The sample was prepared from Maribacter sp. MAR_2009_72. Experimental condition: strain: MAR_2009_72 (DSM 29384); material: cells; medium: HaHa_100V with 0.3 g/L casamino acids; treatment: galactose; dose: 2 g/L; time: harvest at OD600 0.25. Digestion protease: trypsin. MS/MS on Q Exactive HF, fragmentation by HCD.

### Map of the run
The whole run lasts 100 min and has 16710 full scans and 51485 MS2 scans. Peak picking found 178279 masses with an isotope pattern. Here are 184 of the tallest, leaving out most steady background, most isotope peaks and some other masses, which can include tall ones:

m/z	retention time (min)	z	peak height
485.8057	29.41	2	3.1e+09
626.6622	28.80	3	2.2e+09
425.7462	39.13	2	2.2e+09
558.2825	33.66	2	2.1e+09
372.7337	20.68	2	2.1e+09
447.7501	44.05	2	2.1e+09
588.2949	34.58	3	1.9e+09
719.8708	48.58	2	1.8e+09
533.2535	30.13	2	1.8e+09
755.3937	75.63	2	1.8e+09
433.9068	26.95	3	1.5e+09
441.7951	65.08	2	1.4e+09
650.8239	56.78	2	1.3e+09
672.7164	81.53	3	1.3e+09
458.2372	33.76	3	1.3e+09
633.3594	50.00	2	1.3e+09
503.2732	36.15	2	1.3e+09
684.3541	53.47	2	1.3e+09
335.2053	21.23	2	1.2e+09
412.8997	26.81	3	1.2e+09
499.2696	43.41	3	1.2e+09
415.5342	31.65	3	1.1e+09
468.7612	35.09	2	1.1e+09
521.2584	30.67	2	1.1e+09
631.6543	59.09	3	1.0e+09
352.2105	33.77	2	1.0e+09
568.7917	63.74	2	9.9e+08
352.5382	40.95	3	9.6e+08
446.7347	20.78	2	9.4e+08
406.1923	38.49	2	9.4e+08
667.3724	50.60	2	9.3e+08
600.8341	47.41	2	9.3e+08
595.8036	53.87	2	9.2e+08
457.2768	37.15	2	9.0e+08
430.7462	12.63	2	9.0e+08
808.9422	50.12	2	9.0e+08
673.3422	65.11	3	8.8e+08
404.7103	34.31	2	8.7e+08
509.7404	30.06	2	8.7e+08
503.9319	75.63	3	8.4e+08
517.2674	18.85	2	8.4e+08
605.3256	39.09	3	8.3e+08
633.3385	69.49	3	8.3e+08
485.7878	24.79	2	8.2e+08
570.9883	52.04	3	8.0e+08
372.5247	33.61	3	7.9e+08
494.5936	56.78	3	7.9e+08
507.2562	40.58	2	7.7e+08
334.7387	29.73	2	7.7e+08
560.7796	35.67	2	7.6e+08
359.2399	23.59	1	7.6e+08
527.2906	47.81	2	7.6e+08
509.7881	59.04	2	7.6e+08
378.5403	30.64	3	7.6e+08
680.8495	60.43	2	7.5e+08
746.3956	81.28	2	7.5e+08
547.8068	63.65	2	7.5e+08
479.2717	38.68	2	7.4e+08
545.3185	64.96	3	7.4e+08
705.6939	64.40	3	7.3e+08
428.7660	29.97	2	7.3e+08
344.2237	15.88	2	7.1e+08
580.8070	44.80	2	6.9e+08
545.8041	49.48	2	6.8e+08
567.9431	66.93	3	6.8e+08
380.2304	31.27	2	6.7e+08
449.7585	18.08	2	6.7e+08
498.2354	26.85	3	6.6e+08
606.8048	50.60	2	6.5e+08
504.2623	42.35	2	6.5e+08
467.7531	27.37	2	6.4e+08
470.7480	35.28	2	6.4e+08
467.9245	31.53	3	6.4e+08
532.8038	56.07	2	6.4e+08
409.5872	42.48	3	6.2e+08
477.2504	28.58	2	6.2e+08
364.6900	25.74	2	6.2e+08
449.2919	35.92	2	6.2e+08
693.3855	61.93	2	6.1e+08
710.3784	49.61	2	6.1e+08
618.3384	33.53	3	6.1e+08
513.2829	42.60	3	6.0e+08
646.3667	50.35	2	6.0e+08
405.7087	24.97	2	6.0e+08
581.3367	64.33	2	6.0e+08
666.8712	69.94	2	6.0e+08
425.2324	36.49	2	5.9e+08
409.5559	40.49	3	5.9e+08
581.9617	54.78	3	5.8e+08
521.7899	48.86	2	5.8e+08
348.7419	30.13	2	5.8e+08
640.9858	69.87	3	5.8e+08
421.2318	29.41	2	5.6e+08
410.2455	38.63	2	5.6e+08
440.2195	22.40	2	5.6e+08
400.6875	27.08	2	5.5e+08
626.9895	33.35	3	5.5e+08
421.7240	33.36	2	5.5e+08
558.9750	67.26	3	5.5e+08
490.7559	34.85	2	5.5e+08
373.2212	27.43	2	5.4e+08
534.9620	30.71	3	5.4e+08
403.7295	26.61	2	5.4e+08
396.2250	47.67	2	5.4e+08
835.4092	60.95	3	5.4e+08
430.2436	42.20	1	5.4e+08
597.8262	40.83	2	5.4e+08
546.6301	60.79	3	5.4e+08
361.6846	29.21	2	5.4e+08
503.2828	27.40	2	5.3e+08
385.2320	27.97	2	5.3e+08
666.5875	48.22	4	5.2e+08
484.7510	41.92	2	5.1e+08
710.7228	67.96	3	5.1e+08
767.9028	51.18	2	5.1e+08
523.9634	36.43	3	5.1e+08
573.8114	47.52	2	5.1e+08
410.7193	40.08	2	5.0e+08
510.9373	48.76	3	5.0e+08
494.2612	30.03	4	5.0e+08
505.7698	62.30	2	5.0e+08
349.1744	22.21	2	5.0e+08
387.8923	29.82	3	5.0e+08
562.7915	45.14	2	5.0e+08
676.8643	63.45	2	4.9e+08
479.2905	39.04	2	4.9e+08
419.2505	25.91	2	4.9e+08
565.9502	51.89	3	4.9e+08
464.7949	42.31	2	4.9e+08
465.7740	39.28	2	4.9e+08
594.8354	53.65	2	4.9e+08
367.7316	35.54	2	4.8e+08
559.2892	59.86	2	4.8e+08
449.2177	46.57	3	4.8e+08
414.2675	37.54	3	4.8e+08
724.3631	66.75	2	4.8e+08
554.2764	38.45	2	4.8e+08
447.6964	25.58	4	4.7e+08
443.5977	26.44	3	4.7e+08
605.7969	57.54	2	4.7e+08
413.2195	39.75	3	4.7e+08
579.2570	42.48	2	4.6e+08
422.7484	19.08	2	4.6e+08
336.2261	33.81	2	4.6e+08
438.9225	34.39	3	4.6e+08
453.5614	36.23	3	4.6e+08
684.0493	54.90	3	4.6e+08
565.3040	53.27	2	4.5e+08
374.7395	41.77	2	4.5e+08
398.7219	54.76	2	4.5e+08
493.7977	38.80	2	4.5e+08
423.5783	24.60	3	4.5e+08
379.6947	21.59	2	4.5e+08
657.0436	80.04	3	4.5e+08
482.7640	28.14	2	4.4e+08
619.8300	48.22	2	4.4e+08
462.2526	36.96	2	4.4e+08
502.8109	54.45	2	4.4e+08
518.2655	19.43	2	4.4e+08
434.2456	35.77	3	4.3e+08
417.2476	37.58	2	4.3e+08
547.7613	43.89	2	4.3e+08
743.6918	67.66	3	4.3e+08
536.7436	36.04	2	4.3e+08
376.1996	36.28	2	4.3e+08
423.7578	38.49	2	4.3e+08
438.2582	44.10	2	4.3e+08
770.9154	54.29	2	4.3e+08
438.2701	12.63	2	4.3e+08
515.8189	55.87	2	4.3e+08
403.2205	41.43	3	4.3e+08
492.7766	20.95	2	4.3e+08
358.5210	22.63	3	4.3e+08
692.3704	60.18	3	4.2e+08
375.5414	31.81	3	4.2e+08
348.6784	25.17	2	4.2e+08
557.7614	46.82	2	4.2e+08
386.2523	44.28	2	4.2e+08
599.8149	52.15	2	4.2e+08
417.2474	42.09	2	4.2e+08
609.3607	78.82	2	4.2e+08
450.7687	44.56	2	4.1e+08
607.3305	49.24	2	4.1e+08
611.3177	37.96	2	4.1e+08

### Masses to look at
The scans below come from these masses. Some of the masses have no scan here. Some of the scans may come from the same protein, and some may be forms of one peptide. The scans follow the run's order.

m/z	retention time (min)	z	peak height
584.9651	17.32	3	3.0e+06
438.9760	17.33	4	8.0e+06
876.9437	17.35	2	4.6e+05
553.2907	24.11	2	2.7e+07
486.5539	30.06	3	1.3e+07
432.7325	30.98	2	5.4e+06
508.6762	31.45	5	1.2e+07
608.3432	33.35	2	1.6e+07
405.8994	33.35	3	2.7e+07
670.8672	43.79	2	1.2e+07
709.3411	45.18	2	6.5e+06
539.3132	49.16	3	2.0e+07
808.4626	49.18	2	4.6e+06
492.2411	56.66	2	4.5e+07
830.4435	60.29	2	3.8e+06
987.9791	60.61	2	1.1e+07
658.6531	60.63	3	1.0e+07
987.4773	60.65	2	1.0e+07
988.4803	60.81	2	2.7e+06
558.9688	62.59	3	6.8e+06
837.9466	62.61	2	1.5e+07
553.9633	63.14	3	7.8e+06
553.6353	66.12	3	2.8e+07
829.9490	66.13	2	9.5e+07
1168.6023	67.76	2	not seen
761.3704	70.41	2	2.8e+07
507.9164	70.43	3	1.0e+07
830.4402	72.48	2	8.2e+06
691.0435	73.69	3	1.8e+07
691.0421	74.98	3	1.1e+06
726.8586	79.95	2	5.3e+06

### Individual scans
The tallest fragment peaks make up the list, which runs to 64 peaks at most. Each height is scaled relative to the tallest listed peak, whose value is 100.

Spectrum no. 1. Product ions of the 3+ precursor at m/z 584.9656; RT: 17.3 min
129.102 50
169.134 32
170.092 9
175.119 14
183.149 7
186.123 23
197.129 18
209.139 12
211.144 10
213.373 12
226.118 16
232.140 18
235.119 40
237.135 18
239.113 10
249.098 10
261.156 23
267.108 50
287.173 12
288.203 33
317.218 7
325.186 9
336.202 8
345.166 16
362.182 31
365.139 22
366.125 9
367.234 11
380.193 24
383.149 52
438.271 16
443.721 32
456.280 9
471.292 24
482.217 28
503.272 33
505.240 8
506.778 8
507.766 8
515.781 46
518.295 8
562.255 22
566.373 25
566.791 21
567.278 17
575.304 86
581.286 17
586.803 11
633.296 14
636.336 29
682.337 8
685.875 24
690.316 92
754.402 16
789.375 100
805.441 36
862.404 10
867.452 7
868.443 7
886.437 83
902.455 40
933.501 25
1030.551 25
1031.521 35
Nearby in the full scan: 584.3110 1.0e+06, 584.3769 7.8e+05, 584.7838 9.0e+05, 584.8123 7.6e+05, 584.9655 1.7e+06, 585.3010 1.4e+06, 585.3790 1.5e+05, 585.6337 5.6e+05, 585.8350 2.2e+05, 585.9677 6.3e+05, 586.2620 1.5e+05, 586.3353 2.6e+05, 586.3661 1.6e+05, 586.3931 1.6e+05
Peak labels: 175.119: y1; 232.140: y2; 287.173: int TGK; 325.186: int PVGA; 336.202: int HVV; 365.139: b3-18; 366.125: b3-17; 383.149: b3; 443.721: y10(2+); 482.217: b4; 503.272: y16(3+); 505.240: y5; 507.766: y11(2+); 562.255: y6; 581.286: b5; 586.803: y13(2+); 633.296: y7; 636.336: y14(2+); 682.337: b6; 685.875: y15(2+); 690.316: y8; 754.402: y16(2+); 789.375: y9; 867.452: b8; 886.437: y10
Best hit: NMHVVTGKPVGAGGSEGR
P(correct): 0.99

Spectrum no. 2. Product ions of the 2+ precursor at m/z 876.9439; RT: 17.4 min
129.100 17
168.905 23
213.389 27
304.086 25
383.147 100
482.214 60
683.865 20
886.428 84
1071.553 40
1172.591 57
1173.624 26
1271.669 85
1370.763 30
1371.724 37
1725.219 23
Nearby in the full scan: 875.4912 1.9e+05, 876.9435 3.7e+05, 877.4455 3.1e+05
Same neutral mass as scan 1, at another charge and at about the same time. Shared peaks include scan 1's b3, b4 and y10.
Peak labels: 383.147: b3; 482.214: b4; 886.428: y10; 1071.553: y12; 1172.591: y13; 1173.624: b12-18; 1271.669: y14; 1370.763: y15
Best hit: NMHVVTGKPVGAGGSEGR
P(correct): 0.90

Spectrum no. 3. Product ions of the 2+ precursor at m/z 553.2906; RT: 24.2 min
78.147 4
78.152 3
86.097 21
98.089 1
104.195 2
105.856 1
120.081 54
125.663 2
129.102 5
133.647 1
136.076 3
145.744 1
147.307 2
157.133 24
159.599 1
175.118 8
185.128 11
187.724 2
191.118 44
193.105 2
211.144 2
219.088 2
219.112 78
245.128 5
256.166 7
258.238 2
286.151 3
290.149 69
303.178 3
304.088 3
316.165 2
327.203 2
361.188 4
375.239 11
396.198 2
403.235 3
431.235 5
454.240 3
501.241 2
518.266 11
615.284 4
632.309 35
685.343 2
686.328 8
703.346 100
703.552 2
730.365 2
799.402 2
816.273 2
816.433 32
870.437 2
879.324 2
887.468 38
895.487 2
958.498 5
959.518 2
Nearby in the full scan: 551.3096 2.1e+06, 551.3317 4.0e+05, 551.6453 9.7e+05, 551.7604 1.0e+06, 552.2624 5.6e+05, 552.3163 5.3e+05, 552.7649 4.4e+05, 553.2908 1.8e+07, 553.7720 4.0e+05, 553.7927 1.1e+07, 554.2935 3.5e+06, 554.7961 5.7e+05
Peak labels: 86.097: Imm-L/I; 120.081: Imm-F; 157.133: int AI-28; 175.118: y1; 185.128: int AI; 191.118: a2; 219.112: b2; 256.166: int AAI; 286.151: y2-17; 290.149: b3; 303.178: y2; 327.203: int AAIA; 375.239: a4; 403.235: b4; 431.235: y3; 501.241: y4-17; 518.266: y4; 615.284: y5-17; 632.309: y5; 685.343: y6-18; 703.346: y6; 799.402: y7-17; 816.433: y7; 870.437: y8-17; 887.468: y8; 958.498: y9
Best hit: FAAIANSQQR
P(correct): 0.99

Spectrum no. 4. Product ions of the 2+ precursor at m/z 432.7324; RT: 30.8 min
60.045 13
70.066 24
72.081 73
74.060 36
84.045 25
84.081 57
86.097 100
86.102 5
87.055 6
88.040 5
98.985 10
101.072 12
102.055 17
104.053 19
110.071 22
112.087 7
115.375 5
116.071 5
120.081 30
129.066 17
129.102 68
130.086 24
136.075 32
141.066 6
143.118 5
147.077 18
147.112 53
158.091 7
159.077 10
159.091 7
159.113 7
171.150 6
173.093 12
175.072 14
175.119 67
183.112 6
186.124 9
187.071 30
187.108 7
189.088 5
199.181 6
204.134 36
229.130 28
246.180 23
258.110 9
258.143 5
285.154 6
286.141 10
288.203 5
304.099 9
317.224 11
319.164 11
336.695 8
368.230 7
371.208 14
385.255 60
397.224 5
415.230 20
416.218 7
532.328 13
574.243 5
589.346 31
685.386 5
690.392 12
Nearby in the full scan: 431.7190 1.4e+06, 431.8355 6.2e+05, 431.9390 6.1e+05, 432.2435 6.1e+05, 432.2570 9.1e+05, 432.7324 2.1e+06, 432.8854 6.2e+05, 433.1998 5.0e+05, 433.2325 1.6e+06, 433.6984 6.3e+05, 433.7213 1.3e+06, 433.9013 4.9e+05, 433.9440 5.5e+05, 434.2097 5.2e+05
Peak labels: 60.045: a1; 70.066: Imm-P; 74.060: Imm-T; 86.097: Imm-L/I; 112.087: Imm-R-17; 120.081: Imm-F; 147.077: a2; 158.091: y1-17; 175.072: b2; 175.119: y1; 258.110: b3-18; 288.203: y2; 336.695: y6-18(2+); 368.230: y3-17; 385.255: y3; 532.328: y4; 589.346: y5; 690.392: y6
Best hit: SSTGFPIR
P(correct): 0.99

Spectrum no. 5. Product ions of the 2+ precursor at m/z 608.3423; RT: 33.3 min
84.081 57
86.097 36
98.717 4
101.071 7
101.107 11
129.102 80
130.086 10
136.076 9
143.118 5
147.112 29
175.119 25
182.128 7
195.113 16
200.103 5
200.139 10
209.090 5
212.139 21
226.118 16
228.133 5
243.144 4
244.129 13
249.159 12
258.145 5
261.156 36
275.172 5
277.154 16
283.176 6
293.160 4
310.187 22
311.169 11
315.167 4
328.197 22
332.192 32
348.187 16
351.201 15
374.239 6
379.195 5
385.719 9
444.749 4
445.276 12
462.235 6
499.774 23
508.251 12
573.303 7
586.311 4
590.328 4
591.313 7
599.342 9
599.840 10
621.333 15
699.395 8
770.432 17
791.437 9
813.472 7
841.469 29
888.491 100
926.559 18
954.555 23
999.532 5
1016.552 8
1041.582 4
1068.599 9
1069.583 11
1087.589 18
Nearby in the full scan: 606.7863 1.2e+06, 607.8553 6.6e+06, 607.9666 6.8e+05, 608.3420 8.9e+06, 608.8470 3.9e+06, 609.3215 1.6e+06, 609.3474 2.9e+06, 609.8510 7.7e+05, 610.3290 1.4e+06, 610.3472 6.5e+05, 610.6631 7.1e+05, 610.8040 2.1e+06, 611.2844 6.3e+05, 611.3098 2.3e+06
Peak labels: 84.081: Imm-K-17; 86.097: Imm-L/I; 101.071: Imm-Q; 101.107: a1; 175.119: y1; 182.128: b2-18; 200.139: b2; 310.187: b3-18; 311.169: y5(2+); 328.197: b3; 444.749: y8(2+); 445.276: int IIFA; 499.774: y9-18(2+); 508.251: y4; 599.342: precursor-18(2+); 599.840: precursor-18(2+) iso1; 621.333: y5; 791.437: y7; 888.491: y8; 999.532: y9-17; 1016.552: y9; 1069.583: y10-18; 1087.589: y10
Best hit: KAQPGIIFADR
P(correct): 0.90

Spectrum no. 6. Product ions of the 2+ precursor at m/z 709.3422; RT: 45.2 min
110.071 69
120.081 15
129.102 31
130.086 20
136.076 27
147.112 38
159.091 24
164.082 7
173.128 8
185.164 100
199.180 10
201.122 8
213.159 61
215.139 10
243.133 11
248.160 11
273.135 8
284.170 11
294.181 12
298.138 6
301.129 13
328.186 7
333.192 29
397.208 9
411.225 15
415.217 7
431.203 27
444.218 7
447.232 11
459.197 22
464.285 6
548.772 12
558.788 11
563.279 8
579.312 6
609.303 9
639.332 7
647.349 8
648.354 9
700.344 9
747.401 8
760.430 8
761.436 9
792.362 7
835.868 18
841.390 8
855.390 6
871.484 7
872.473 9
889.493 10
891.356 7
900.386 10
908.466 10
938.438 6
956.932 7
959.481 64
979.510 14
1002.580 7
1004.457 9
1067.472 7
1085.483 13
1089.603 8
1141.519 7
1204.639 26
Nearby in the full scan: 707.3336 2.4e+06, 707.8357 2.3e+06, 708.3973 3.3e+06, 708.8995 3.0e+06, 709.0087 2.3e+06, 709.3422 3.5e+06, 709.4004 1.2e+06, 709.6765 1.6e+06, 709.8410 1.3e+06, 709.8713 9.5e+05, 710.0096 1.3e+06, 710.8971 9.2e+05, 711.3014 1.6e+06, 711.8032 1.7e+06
Peak labels: 110.071: Imm-H; 129.102: y1-18; 130.086: y1-17; 136.076: Imm-Y; 147.112: y1; 159.091: Imm-W; 333.192: y2; 397.208: int PDAL; 415.217: int ALTE; 431.203: a4; 444.218: y3-18; 459.197: b4; 548.772: y9(2+); 563.279: y4; 747.401: y6; 855.390: b8; 938.438: b9-18; 959.481: y8; 1067.472: b10-18; 1085.483: b10
Best hit: ASYHPDALTEWK
P(correct): 0.99

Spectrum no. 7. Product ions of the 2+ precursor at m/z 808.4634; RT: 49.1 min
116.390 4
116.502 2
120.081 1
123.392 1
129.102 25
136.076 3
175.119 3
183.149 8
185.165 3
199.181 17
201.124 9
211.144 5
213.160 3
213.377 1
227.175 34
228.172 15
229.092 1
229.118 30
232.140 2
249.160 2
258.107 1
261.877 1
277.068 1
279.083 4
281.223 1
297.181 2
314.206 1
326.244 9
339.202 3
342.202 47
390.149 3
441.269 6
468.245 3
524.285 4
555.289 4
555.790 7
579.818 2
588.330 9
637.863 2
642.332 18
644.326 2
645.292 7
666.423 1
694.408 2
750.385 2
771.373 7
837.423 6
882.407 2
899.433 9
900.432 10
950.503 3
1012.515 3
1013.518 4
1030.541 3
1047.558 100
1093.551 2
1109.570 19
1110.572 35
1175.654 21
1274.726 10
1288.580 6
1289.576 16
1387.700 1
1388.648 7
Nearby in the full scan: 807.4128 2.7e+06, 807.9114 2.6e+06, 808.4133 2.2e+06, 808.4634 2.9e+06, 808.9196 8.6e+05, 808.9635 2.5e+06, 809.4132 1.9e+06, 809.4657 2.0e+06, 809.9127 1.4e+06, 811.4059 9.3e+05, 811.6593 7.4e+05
Peak labels: 136.076: Imm-Y; 175.119: y1; 183.149: int PI-28; 185.165: int IV-28; 199.181: int II-28; 201.124: a2; 211.144: int PI; 213.160: int IV; 227.175: int II; 228.172: int VK; 229.118: b2; 314.206: a3; 326.244: int IIV; 342.202: b3; 441.269: b4; 524.285: y9(2+); 579.818: y10-17(2+); 588.330: y10(2+); 637.863: y11(2+); 666.423: b6; 694.408: y12(2+); 750.385: y6; 837.423: y7; 950.503: y8; 1030.541: y9-17; 1047.558: y9; 1175.654: y10; 1274.726: y11
Best hit: DIIVKPISNAYNLR
P(correct): 0.99

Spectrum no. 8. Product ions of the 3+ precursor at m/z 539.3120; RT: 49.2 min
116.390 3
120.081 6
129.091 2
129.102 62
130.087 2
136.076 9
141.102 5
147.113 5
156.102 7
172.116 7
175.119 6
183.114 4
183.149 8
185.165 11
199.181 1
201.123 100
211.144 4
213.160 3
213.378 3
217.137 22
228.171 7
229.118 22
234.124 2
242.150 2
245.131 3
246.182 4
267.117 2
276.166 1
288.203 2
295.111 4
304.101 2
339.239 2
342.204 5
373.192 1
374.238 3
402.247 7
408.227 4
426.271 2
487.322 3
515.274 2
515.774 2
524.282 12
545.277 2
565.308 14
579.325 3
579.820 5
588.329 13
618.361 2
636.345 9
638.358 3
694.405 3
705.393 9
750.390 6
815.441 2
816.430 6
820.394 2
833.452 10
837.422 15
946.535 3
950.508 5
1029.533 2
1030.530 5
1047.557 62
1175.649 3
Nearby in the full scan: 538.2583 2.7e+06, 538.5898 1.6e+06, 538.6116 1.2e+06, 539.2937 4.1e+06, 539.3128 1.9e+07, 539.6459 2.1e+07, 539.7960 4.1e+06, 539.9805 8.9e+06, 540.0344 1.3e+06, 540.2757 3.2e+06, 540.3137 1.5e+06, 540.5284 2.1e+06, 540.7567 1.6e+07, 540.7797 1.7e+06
The same neutral mass as scan 7, at another charge and at about the same time. Shared peaks include that scan's y6, y7, y8, y9, y9(2+), y10, y10(2+) and y12(2+).
Peak labels: 136.076: Imm-Y; 175.119: y1; 183.149: int PI-28; 185.165: int IV-28; 201.123: a2; 211.144: int PI; 213.160: int IV; 228.171: int VK; 229.118: b2; 288.203: y2; 339.239: int KPI; 342.204: b3; 402.247: y3; 426.271: int KPIS; 515.274: y9-18(2+); 515.774: y9-17(2+); 524.282: y9(2+); 565.308: y4; 579.325: y10-18(2+); 579.820: y10-17(2+); 588.329: y10(2+); 636.345: y5; 694.405: y12(2+); 750.390: y6; 820.394: y7-17; 837.422: y7; 950.508: y8; 1030.530: y9-17; 1047.557: y9; 1175.649: y10
Best hit: DIIVKPISNAYNLR
P(correct): 0.99

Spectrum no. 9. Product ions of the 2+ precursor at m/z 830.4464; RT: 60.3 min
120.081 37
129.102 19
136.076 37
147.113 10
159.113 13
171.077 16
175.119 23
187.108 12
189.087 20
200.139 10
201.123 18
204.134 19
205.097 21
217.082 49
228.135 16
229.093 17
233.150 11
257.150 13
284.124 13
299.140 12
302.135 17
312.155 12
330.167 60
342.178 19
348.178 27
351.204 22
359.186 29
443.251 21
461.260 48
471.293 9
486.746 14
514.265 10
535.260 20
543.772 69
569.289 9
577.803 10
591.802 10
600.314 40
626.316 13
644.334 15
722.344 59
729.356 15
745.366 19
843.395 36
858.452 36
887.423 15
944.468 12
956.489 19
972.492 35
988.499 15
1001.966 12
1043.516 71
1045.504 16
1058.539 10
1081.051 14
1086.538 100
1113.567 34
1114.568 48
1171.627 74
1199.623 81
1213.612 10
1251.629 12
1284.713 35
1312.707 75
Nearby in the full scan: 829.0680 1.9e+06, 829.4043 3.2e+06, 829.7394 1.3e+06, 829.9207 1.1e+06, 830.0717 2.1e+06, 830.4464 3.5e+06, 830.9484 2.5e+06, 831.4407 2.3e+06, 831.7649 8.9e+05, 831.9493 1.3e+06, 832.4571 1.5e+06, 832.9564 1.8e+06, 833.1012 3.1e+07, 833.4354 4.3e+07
Peak labels: 171.077: int ST-18; 189.087: int ST; 200.139: int LN-28; 217.082: int N(deam)T; 228.135: int LN; 229.093: int NN; 233.150: y2; 330.167: y3-18; 342.178: int LNN; 348.178: y3; 359.186: b3; 443.251: y4-18; 461.260: y4; 486.746: b9(2+); 535.260: b10-17(2+); 543.772: b10(2+); 591.802: b11-17(2+); 600.314: b11(2+); 745.366: b7; 858.452: b8; 972.492: b9; 1058.539: a10; 1086.538: b10; 1171.627: a11; 1199.623: b11; 1284.713: a12; 1312.707: b12
Best hit: AMRPSTTLNNILN(deam)TL
P(correct): 0.90
Close rivals: AMRPSTTLNNILNTL selected as M+1, 0.10
A deamidated peptide is hard to tell from a heavier isotope of the unmodified one.

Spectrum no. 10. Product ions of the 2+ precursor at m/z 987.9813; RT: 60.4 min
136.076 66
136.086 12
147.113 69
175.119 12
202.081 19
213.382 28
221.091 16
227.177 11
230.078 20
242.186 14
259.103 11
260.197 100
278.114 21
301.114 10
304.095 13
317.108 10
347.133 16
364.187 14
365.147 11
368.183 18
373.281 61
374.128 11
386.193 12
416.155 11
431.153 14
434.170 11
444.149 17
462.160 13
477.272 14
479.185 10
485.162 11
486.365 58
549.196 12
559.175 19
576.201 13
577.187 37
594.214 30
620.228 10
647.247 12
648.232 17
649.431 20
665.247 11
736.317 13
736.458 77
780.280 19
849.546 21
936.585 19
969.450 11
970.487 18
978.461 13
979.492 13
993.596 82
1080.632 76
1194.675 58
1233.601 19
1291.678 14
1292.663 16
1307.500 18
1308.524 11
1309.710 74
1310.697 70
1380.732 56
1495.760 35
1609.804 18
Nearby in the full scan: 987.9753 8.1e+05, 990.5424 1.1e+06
Peak labels: 136.076: Imm-Y; 147.113: y1; 202.081: int SN; 221.091: b2; 227.177: int LI; 230.078: int ND; 242.186: y2-18; 259.103: int GSN; 260.197: y2; 278.114: b3; 301.114: int NDA; 317.108: int SND; 347.133: b4-18; 364.187: int ISY; 365.147: b4; 373.281: y3; 374.128: int GSND; 462.160: b5-17; 477.272: int ISYL; 479.185: b5; 486.365: y4; 576.201: b6-18; 577.187: b6-17; 594.214: b6; 647.247: b7-18; 648.232: b7-17; 649.431: y5; 665.247: b7; 736.458: y6; 780.280: b8; 849.546: y7; 936.585: y8; 978.461: precursor-18(2+); 993.596: y9; 1080.632: y10; 1194.675: y11; 1291.678: y12-18; 1292.663: y12-17; 1307.500: b14-18; 1309.710: y12; 1380.732: y13; 1495.760: y14; 1609.804: y15
Best hit: YGGSNDADNSGSISYLIIK selected as M+1
P(correct): 0.99

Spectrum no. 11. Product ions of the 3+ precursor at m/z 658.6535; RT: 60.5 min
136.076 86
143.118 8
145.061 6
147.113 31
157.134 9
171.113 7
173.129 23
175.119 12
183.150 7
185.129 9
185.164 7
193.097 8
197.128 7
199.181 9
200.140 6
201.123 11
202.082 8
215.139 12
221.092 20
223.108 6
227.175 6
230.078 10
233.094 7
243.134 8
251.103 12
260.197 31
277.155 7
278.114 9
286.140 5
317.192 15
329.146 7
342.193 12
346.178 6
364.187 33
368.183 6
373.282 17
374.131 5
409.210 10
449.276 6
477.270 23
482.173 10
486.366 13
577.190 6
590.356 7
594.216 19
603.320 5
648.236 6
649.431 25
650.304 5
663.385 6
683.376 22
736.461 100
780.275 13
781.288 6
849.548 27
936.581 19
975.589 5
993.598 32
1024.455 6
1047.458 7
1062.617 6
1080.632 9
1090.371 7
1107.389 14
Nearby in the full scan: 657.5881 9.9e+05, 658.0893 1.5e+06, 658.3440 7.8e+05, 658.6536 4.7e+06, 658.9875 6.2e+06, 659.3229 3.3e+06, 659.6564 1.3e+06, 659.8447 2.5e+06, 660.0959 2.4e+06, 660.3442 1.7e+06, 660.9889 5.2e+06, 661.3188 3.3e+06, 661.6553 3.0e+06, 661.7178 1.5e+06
Peak labels: 136.076: Imm-Y; 145.061: int GS; 147.113: y1; 173.129: int SI-28; 193.097: a2; 199.181: int LI-28; 201.123: int SI; 202.082: int SN; 221.092: b2; 223.108: int SY-28; 227.175: int LI; 230.078: int ND; 233.094: int SY-18; 251.103: int SY; 260.197: y2; 277.155: int YL; 278.114: b3; 346.178: int ISY-18; 364.187: int ISY; 373.282: y3; 374.131: int GSND; 477.270: int ISYL; 486.366: y4; 577.190: b6-17; 594.216: b6; 649.431: y5; 736.461: y6; 780.275: b8; 849.548: y7; 936.581: y8; 975.589: y9-18; 993.598: y9; 1062.617: y10-18; 1080.632: y10; 1107.389: b12-18
Best hit: YGGSNDADNSGSISYLIIK
P(correct): 0.99

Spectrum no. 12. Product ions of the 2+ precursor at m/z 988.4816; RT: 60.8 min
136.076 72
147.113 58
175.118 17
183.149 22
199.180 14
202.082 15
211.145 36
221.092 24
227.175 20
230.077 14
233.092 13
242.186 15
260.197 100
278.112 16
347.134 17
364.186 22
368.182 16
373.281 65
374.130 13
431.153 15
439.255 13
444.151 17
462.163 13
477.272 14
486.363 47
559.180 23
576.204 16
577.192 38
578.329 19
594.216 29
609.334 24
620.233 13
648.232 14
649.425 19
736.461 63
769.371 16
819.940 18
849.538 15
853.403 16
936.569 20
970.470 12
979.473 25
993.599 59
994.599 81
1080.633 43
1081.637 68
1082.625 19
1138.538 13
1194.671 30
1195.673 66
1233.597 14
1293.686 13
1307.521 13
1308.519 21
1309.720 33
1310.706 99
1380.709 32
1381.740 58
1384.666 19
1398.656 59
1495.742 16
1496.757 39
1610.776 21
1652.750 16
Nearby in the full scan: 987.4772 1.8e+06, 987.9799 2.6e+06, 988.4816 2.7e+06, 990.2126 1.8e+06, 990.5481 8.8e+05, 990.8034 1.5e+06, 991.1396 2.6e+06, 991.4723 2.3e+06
Peak labels: 136.076: Imm-Y; 147.113: y1; 199.180: int LI-28; 202.082: int SN; 221.092: b2; 227.175: int LI; 230.077: int ND; 242.186: y2-18; 260.197: y2; 278.112: b3; 347.134: b4-18; 364.186: int ISY; 373.281: y3; 374.130: int GSND; 462.163: b5-17; 477.272: int ISYL; 486.363: y4; 576.204: b6-18; 577.192: b6-17; 594.216: b6; 648.232: b7-17; 649.425: y5; 736.461: y6; 849.538: y7; 936.569: y8; 993.599: y9; 994.599: y9 iso1; 1080.633: y10; 1081.637: y10 iso1; 1194.671: y11; 1195.673: y11 iso1; 1307.521: b14-18; 1308.519: b14-18 iso1; 1495.742: y14; 1496.757: y14 iso1
Best hit: YGGSNDADNSGSISYLIIK selected as M+2
P(correct): 0.98

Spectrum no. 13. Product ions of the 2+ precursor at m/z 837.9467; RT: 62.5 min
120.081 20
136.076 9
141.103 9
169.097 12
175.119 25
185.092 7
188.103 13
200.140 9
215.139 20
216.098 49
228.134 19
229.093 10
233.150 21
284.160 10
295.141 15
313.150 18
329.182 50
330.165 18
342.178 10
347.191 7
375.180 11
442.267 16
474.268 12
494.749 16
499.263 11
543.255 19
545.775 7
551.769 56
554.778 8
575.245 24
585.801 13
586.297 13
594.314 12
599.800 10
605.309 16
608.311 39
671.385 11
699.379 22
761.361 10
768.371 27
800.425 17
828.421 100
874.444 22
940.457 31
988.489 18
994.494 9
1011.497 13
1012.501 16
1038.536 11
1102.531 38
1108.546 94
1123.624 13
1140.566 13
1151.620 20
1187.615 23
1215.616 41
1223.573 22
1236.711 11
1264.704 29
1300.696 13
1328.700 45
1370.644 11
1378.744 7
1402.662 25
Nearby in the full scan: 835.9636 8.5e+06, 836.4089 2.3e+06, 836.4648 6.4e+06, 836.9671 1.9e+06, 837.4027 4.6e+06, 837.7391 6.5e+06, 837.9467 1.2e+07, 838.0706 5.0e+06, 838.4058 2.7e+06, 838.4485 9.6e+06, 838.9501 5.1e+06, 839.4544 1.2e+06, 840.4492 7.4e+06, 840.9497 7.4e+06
Peak labels: 215.139: y2-18; 233.150: y2; 329.182: y3-18; 330.165: y3-17; 342.178: int LNN; 347.191: y3; 375.180: b3; 442.267: y4-18; 494.749: b9(2+); 543.255: b10-17(2+); 551.769: b10(2+); 599.800: b11-17(2+); 608.311: b11(2+); 761.361: b7; 874.444: b8; 988.489: b9; 1038.536: b10-64; 1102.531: b10; 1151.620: b11-64; 1187.615: a11; 1215.616: b11; 1264.704: b12-64; 1300.696: a12; 1328.700: b12; 1378.744: b13-64
Best hit: AM(ox)RPSTTLNNILNTL
P(correct): 0.99

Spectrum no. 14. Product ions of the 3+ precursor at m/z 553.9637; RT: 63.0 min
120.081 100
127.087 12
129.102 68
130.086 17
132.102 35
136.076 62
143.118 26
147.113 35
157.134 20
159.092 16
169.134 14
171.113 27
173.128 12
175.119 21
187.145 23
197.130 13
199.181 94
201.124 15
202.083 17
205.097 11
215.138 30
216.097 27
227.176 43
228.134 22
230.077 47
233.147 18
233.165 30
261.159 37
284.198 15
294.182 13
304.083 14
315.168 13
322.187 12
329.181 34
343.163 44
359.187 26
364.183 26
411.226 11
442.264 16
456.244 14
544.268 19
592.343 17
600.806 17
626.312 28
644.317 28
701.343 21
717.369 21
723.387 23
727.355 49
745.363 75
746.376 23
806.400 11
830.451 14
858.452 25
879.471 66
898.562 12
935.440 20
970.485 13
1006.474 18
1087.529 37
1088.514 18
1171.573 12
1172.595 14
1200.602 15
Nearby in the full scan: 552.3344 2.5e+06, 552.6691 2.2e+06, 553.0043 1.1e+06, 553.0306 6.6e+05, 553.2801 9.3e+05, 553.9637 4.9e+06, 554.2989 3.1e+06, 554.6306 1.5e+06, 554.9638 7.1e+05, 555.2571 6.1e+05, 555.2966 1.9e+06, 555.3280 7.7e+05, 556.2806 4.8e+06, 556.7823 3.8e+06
Same neutral mass as scan 9, at another charge, but 3 min later. A modification may sit on another residue here, which would move the fragments between the two sites. Shared peaks include that scan's b3, b7, b8 and y2.
Peak labels: 132.102: y1; 215.138: y2-18; 233.147: y2; 329.181: y3-18; 343.163: int LNN(deam); 359.187: b3; 364.183: b7-18(2+); 442.264: y4-18; 456.244: b4; 544.268: b10(2+); 600.806: b11(2+); 626.312: b6-18; 644.317: b6; 717.369: a7; 727.355: b7-18; 745.363: b7; 830.451: a8; 858.452: b8; 1087.529: b10; 1200.602: b11
Best hit: AMRPSTTLNN(deam)ILNTL
P(correct): 0.70
Close rivals: AMRPSTTLN(deam)NILNTL, 0.30
Positional isomers that this scan does not fully resolve.

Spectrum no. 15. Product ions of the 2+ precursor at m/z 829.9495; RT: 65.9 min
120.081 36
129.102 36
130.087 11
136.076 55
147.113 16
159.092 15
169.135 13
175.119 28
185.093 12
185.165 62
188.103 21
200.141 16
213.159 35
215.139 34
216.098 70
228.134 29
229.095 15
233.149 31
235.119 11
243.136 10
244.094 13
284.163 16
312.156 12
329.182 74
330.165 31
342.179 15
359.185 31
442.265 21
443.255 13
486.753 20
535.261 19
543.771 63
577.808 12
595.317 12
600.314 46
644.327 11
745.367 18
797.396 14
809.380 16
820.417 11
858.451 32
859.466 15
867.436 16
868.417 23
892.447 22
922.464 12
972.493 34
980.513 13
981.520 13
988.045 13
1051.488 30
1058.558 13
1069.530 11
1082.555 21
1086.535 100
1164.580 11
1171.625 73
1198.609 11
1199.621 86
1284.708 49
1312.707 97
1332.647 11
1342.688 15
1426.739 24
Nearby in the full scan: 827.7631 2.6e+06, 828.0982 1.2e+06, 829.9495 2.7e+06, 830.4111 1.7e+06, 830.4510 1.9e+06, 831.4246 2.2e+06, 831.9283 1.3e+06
Relative to scan 9, this peptide measures about 0.99 Da lighter. Recurring here: that scan's b9, b9(2+), b10, b10(2+), b11, b11(2+), b12 and y2.
Peak labels: 185.093: int PS; 188.103: int NT-28; 200.141: int LN-28; 215.139: y2-18; 216.098: int NT; 228.134: int LN; 229.095: int NN; 233.149: y2; 329.182: y3-18; 330.165: y3-17; 342.179: int LNN; 359.185: b3; 442.265: y4-18; 443.255: y4-17; 486.753: b9(2+); 535.261: b10-17(2+); 543.771: b10(2+); 600.314: b11(2+); 745.367: b7; 858.451: b8; 972.493: b9; 1086.535: b10; 1171.625: a11; 1199.621: b11; 1284.708: a12; 1312.707: b12; 1426.739: b13
Best hit: AMRPSTTLNNILNTL
P(correct): 0.99

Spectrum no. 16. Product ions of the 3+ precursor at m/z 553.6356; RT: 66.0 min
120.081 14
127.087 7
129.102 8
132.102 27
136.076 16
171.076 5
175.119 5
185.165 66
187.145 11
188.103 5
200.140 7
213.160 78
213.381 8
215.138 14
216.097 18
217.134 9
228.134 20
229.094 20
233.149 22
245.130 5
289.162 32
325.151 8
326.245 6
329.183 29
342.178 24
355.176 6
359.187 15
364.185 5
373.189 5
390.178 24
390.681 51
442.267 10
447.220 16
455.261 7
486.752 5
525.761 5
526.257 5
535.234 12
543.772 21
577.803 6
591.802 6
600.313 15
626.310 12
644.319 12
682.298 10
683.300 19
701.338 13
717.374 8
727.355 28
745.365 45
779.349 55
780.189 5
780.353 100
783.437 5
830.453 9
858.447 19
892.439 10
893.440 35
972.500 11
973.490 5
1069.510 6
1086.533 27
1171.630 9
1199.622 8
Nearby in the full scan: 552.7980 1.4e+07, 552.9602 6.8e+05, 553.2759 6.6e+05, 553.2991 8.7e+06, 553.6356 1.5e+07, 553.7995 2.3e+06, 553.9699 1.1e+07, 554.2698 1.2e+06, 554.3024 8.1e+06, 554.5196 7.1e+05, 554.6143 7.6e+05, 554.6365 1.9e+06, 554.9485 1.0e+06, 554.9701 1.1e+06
The same neutral mass as scan 15, at another charge and at about the same time. Shared peaks include that scan's b8, b9, b9(2+), b10, b10(2+), b11, b11(2+) and y2.
Peak labels: 132.102: y1; 215.138: y2-18; 233.149: y2; 329.183: y3-18; 342.178: int LNN; 359.187: b3; 364.185: b7-18(2+); 373.189: b7(2+); 442.267: y4-18; 455.261: int LNNI; 486.752: b9(2+); 543.772: b10(2+); 591.802: b11-17(2+); 600.313: b11(2+); 626.310: b6-18; 644.319: b6; 717.374: a7; 727.355: b7-18; 745.365: b7; 783.437: y7-18; 830.453: a8; 858.447: b8; 972.500: b9; 1069.510: b10-17; 1086.533: b10; 1171.630: a11; 1199.622: b11
Best hit: AMRPSTTLNNILNTL
P(correct): 0.99
Probably co-isolated: LVLPFMDNR (2+), giving 175.119: y1; 213.160: b2; 289.162: y2; 326.245: b3; 682.298: y5; 779.349: y6; 892.439: y7

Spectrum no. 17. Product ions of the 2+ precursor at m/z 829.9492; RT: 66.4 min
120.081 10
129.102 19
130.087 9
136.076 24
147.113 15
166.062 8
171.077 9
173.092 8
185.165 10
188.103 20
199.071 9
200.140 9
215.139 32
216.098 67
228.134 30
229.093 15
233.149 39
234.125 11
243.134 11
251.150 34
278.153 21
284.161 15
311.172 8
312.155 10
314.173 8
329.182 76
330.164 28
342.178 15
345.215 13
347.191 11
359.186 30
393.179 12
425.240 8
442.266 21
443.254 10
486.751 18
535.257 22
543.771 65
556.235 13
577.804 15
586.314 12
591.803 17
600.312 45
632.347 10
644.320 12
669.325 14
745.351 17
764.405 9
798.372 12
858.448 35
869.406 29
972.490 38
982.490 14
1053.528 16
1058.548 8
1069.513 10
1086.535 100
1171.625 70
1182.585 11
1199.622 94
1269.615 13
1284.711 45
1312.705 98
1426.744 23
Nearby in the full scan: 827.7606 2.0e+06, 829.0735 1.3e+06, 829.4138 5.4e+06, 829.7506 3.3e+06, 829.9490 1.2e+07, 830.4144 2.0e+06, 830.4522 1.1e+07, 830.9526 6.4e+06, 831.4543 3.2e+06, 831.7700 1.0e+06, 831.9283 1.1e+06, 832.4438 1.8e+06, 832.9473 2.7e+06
Same precursor as scan 15. Shared peaks include that scan's b9(2+), b10, b10(2+), b11, b11(2+), b12, b13 and y2.
Peak labels: 188.103: int NT-28; 200.140: int LN-28; 215.139: y2-18; 216.098: int NT; 228.134: int LN; 229.093: int NN; 233.149: y2; 329.182: y3-18; 330.164: y3-17; 342.178: int LNN; 347.191: y3; 359.186: b3; 442.266: y4-18; 443.254: y4-17; 486.751: b9(2+); 535.257: b10-17(2+); 543.771: b10(2+); 591.803: b11-17(2+); 600.312: b11(2+); 644.320: b6; 764.405: b14(2+); 858.448: b8; 972.490: b9; 1069.513: b10-17; 1086.535: b10; 1171.625: a11; 1182.585: b11-17; 1199.622: b11; 1284.711: a12; 1312.705: b12; 1426.744: b13
Best hit: AMRPSTTLNNILNTL
P(correct): 0.99

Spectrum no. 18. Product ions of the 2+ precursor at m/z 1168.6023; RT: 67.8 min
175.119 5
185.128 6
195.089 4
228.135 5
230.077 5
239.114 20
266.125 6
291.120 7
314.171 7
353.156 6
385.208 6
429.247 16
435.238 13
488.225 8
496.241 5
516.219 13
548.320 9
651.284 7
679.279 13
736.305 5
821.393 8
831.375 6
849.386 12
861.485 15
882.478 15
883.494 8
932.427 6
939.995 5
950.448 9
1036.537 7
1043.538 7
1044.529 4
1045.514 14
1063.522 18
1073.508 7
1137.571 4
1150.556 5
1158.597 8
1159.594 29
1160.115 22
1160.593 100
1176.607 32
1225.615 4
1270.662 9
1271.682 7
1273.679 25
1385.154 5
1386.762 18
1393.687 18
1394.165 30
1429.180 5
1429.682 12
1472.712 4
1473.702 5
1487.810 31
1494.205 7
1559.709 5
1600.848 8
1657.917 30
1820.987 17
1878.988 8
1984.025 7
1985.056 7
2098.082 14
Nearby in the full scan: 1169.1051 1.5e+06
Peak labels: 175.119: y1; 185.128: int AI; 239.114: b2; 314.171: int EAI; 353.156: b3; 435.238: y3; 488.225: a4; 516.219: b4; 548.320: y4; 651.284: a5; 679.279: b5; 736.305: b6; 821.393: a7; 831.375: b7-18; 849.386: b7; 861.485: y7; 932.427: b8-18; 1045.514: b9-18; 1063.522: b9; 1158.597: b10-18; 1159.594: precursor-18(2+); 1160.593: y10; 1176.607: b10; 1386.762: y12; 1487.810: y13; 1657.917: y15; 1820.987: y16; 1984.025: y17; 2098.082: y18
Best hit: HTNYYGLTLIPSDEAILPYR
P(correct): 0.99

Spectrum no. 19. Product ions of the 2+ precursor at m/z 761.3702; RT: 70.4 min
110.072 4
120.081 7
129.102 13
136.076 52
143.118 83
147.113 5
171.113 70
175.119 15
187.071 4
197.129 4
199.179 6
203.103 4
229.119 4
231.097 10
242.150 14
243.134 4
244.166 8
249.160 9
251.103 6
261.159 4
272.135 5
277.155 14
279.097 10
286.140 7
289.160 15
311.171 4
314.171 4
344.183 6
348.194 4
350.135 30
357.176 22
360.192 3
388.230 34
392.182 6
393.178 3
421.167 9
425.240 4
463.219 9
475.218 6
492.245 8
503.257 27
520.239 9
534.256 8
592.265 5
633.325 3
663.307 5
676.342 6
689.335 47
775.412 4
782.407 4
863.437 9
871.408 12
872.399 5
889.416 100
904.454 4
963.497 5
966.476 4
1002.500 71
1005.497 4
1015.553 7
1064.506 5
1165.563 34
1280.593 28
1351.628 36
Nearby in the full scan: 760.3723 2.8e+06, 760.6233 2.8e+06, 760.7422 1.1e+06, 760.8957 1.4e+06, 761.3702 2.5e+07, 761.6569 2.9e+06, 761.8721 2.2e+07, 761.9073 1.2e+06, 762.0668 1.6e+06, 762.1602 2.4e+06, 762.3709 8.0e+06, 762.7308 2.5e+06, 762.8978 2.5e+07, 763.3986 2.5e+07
Peak labels: 136.076: Imm-Y; 143.118: a2; 171.113: b2; 175.119: y1; 187.071: int AD; 242.150: b3; 243.134: int LE; 249.160: int YL-28; 251.103: int DY-28; 272.135: y2-17; 277.155: int YL; 279.097: int DY; 286.140: int VAD; 289.160: y2; 314.171: int LEA; 350.135: int ADY; 357.176: b4; 388.230: y3; 392.182: int DYL; 463.219: int ADYL; 492.245: a5; 503.257: y4; 520.239: b5; 633.325: b6; 689.335: y5; 871.408: y7-18; 889.416: y7; 1002.500: y8; 1165.563: y9; 1280.593: y10; 1351.628: y11
Best hit: AVADYLEAWDVNR
P(correct): 0.99

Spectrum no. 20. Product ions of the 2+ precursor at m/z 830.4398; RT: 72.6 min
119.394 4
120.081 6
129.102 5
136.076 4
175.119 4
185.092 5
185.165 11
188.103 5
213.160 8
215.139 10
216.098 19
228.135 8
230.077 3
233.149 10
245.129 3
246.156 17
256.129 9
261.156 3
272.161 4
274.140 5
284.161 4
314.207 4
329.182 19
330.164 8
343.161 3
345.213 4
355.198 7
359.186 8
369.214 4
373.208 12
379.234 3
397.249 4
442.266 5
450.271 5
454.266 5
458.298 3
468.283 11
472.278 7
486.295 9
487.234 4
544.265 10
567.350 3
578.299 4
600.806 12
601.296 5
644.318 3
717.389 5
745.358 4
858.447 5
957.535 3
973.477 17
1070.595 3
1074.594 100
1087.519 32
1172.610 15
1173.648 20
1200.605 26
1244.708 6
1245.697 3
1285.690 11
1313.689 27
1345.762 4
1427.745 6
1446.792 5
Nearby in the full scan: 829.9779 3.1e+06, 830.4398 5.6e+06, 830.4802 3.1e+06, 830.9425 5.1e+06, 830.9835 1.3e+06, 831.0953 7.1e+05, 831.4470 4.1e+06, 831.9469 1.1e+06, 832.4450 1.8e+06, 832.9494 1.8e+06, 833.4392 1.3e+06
The same precursor as scan 9, but 12 min later. A modification may sit on another residue here, which would move the fragments between the two sites. Shared peaks include scan 9's b3, b8 and y2.
Peak labels: 215.139: y2-18; 233.149: y2; 329.182: y3-18; 330.164: y3-17; 343.161: int LN(deam)N; 359.186: b3; 442.266: y4-18; 544.265: b10(2+); 600.806: b11(2+); 644.318: b6; 858.447: b8; 973.477: b9; 1087.519: b10; 1172.610: a11; 1200.605: b11; 1285.690: a12; 1313.689: b12
Best hit: AMRPSTTLN(deam)NILNTL
P(correct): 0.98

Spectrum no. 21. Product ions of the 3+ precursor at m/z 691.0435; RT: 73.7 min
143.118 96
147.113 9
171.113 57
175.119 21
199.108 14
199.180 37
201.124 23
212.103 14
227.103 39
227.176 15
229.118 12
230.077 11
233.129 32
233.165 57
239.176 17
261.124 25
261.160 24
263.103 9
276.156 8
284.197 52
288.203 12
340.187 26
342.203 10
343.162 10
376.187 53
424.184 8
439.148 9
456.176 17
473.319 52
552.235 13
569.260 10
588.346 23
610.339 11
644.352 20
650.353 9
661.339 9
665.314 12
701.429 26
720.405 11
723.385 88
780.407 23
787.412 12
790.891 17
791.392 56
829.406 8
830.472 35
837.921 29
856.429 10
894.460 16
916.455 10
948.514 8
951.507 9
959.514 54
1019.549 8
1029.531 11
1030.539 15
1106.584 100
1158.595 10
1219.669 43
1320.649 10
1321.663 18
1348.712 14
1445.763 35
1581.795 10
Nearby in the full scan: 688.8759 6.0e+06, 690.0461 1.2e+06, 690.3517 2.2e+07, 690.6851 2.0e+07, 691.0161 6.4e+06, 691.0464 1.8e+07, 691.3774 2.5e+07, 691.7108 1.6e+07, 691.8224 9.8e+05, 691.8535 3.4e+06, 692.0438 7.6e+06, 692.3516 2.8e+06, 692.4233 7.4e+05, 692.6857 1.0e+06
Peak labels: 143.118: a2; 171.113: b2; 175.119: y1; 199.108: int PE-28; 199.180: int IL-28; 201.124: int LD-28; 212.103: int NP; 227.103: int PE; 227.176: int IL; 229.118: int LD; 230.077: int DN; 284.197: b3; 288.203: y2; 340.187: int PEL; 342.203: int LLD; 343.162: int LDN; 456.176: int DNPE; 473.319: y4; 588.346: y5; 610.339: y10(2+); 701.429: y6; 723.385: y12(2+); 780.407: y13(2+); 829.406: y14-17(2+); 830.472: y7; 837.921: y14(2+); 894.460: y15(2+); 959.514: y8; 1106.584: y9; 1219.669: y10; 1348.712: y11; 1445.763: y12
Best hit: GILLDNPELFEELDGKIR
P(correct): 0.99
Probably co-isolated: LFDIPYYQLEHFNLEK (3+), giving 147.113: y1; 261.160: b2; 276.156: y2; 376.187: b3; 650.353: y5; 787.412: y6; 916.455: y7; 1029.531: y8; 1320.649: y10

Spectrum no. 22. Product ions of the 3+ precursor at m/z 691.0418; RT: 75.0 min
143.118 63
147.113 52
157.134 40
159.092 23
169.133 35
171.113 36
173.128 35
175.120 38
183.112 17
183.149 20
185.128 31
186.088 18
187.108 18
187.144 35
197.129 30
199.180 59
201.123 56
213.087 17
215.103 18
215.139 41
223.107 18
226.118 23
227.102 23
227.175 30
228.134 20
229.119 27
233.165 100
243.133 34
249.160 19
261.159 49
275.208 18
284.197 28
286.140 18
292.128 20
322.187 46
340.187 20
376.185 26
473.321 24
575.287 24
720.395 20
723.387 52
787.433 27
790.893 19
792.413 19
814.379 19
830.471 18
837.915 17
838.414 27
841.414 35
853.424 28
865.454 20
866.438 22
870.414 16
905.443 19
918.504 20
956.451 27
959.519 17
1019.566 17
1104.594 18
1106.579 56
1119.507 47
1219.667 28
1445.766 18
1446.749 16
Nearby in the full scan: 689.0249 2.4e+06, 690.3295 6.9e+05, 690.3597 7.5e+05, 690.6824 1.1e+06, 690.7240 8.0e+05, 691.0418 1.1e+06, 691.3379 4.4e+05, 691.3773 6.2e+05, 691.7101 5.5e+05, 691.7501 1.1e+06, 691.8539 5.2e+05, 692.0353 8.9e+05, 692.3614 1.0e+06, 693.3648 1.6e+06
The same precursor as scan 21. Shared peaks include scan 21's y4, y7, y8, y9, y10, y12, y12(2+) and y14(2+).
Peak labels: 143.118: a2; 171.113: b2; 175.120: y1; 284.197: b3; 286.140: int LDG; 340.187: int PEL; 473.321: y4; 723.387: y12(2+); 830.471: y7; 837.915: y14(2+); 838.414: y14(2+) iso1; 959.519: y8; 1106.579: y9; 1219.667: y10; 1445.766: y12
Best hit: GILLDNPELFEELDGKIR
P(correct): 0.99

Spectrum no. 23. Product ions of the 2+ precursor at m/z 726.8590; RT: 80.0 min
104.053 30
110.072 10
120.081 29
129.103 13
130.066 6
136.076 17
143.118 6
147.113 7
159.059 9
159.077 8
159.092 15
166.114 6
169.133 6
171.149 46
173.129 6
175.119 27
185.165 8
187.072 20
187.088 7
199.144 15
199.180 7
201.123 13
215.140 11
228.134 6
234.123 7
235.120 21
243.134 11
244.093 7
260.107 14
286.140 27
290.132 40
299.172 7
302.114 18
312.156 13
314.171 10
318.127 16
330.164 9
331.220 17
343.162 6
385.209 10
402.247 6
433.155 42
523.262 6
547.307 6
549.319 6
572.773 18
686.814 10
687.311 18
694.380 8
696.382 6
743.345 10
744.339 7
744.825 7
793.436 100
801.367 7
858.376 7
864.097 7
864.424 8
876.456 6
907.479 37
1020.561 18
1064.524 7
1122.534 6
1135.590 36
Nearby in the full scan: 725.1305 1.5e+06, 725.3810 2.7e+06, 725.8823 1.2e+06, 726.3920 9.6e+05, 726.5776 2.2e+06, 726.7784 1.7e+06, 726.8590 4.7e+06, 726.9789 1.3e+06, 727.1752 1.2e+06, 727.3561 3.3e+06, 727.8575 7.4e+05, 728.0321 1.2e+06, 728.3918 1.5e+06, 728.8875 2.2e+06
Peak labels: 104.053: Imm-M; 120.081: Imm-F; 159.092: Imm-W; 175.119: y1; 228.134: int LN; 290.132: a2; 302.114: int WD; 318.127: b2; 343.162: int DLN; 402.247: y3; 433.155: b3; 549.319: y4; 696.382: y5; 793.436: y6; 907.479: y7; 1020.561: y8; 1135.590: y9
Best hit: MWDLNPFFNIR
P(correct): 0.99

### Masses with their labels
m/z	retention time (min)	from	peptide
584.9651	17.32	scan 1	NMHVVTGKPVGAGGSEGR
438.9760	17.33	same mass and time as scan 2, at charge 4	NMHVVTGKPVGAGGSEGR
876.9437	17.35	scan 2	NMHVVTGKPVGAGGSEGR
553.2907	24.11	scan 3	FAAIANSQQR
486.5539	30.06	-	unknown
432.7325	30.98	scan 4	SSTGFPIR
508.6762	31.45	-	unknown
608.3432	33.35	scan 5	KAQPGIIFADR
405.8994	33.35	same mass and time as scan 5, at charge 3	KAQPGIIFADR
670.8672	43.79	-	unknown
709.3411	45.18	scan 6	ASYHPDALTEWK
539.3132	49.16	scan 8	DIIVKPISNAYNLR
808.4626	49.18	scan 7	DIIVKPISNAYNLR
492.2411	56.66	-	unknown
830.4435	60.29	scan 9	AMRPSTTLNNILN(deam)TL
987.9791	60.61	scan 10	YGGSNDADNSGSISYLIIK selected as M+1
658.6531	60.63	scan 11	YGGSNDADNSGSISYLIIK
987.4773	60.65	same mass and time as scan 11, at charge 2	YGGSNDADNSGSISYLIIK
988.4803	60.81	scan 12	YGGSNDADNSGSISYLIIK selected as M+2
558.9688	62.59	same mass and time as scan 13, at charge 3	AM(ox)RPSTTLNNILNTL
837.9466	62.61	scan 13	AM(ox)RPSTTLNNILNTL
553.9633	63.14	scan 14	AMRPSTTLNN(deam)ILNTL (site uncertain)
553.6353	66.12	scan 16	AMRPSTTLNNILNTL
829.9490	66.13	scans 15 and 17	AMRPSTTLNNILNTL
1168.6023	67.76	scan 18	HTNYYGLTLIPSDEAILPYR
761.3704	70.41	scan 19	AVADYLEAWDVNR
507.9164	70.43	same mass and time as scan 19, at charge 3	AVADYLEAWDVNR
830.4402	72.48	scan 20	AMRPSTTLN(deam)NILNTL
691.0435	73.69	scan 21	GILLDNPELFEELDGKIR
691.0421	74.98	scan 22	GILLDNPELFEELDGKIR
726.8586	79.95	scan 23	MWDLNPFFNIR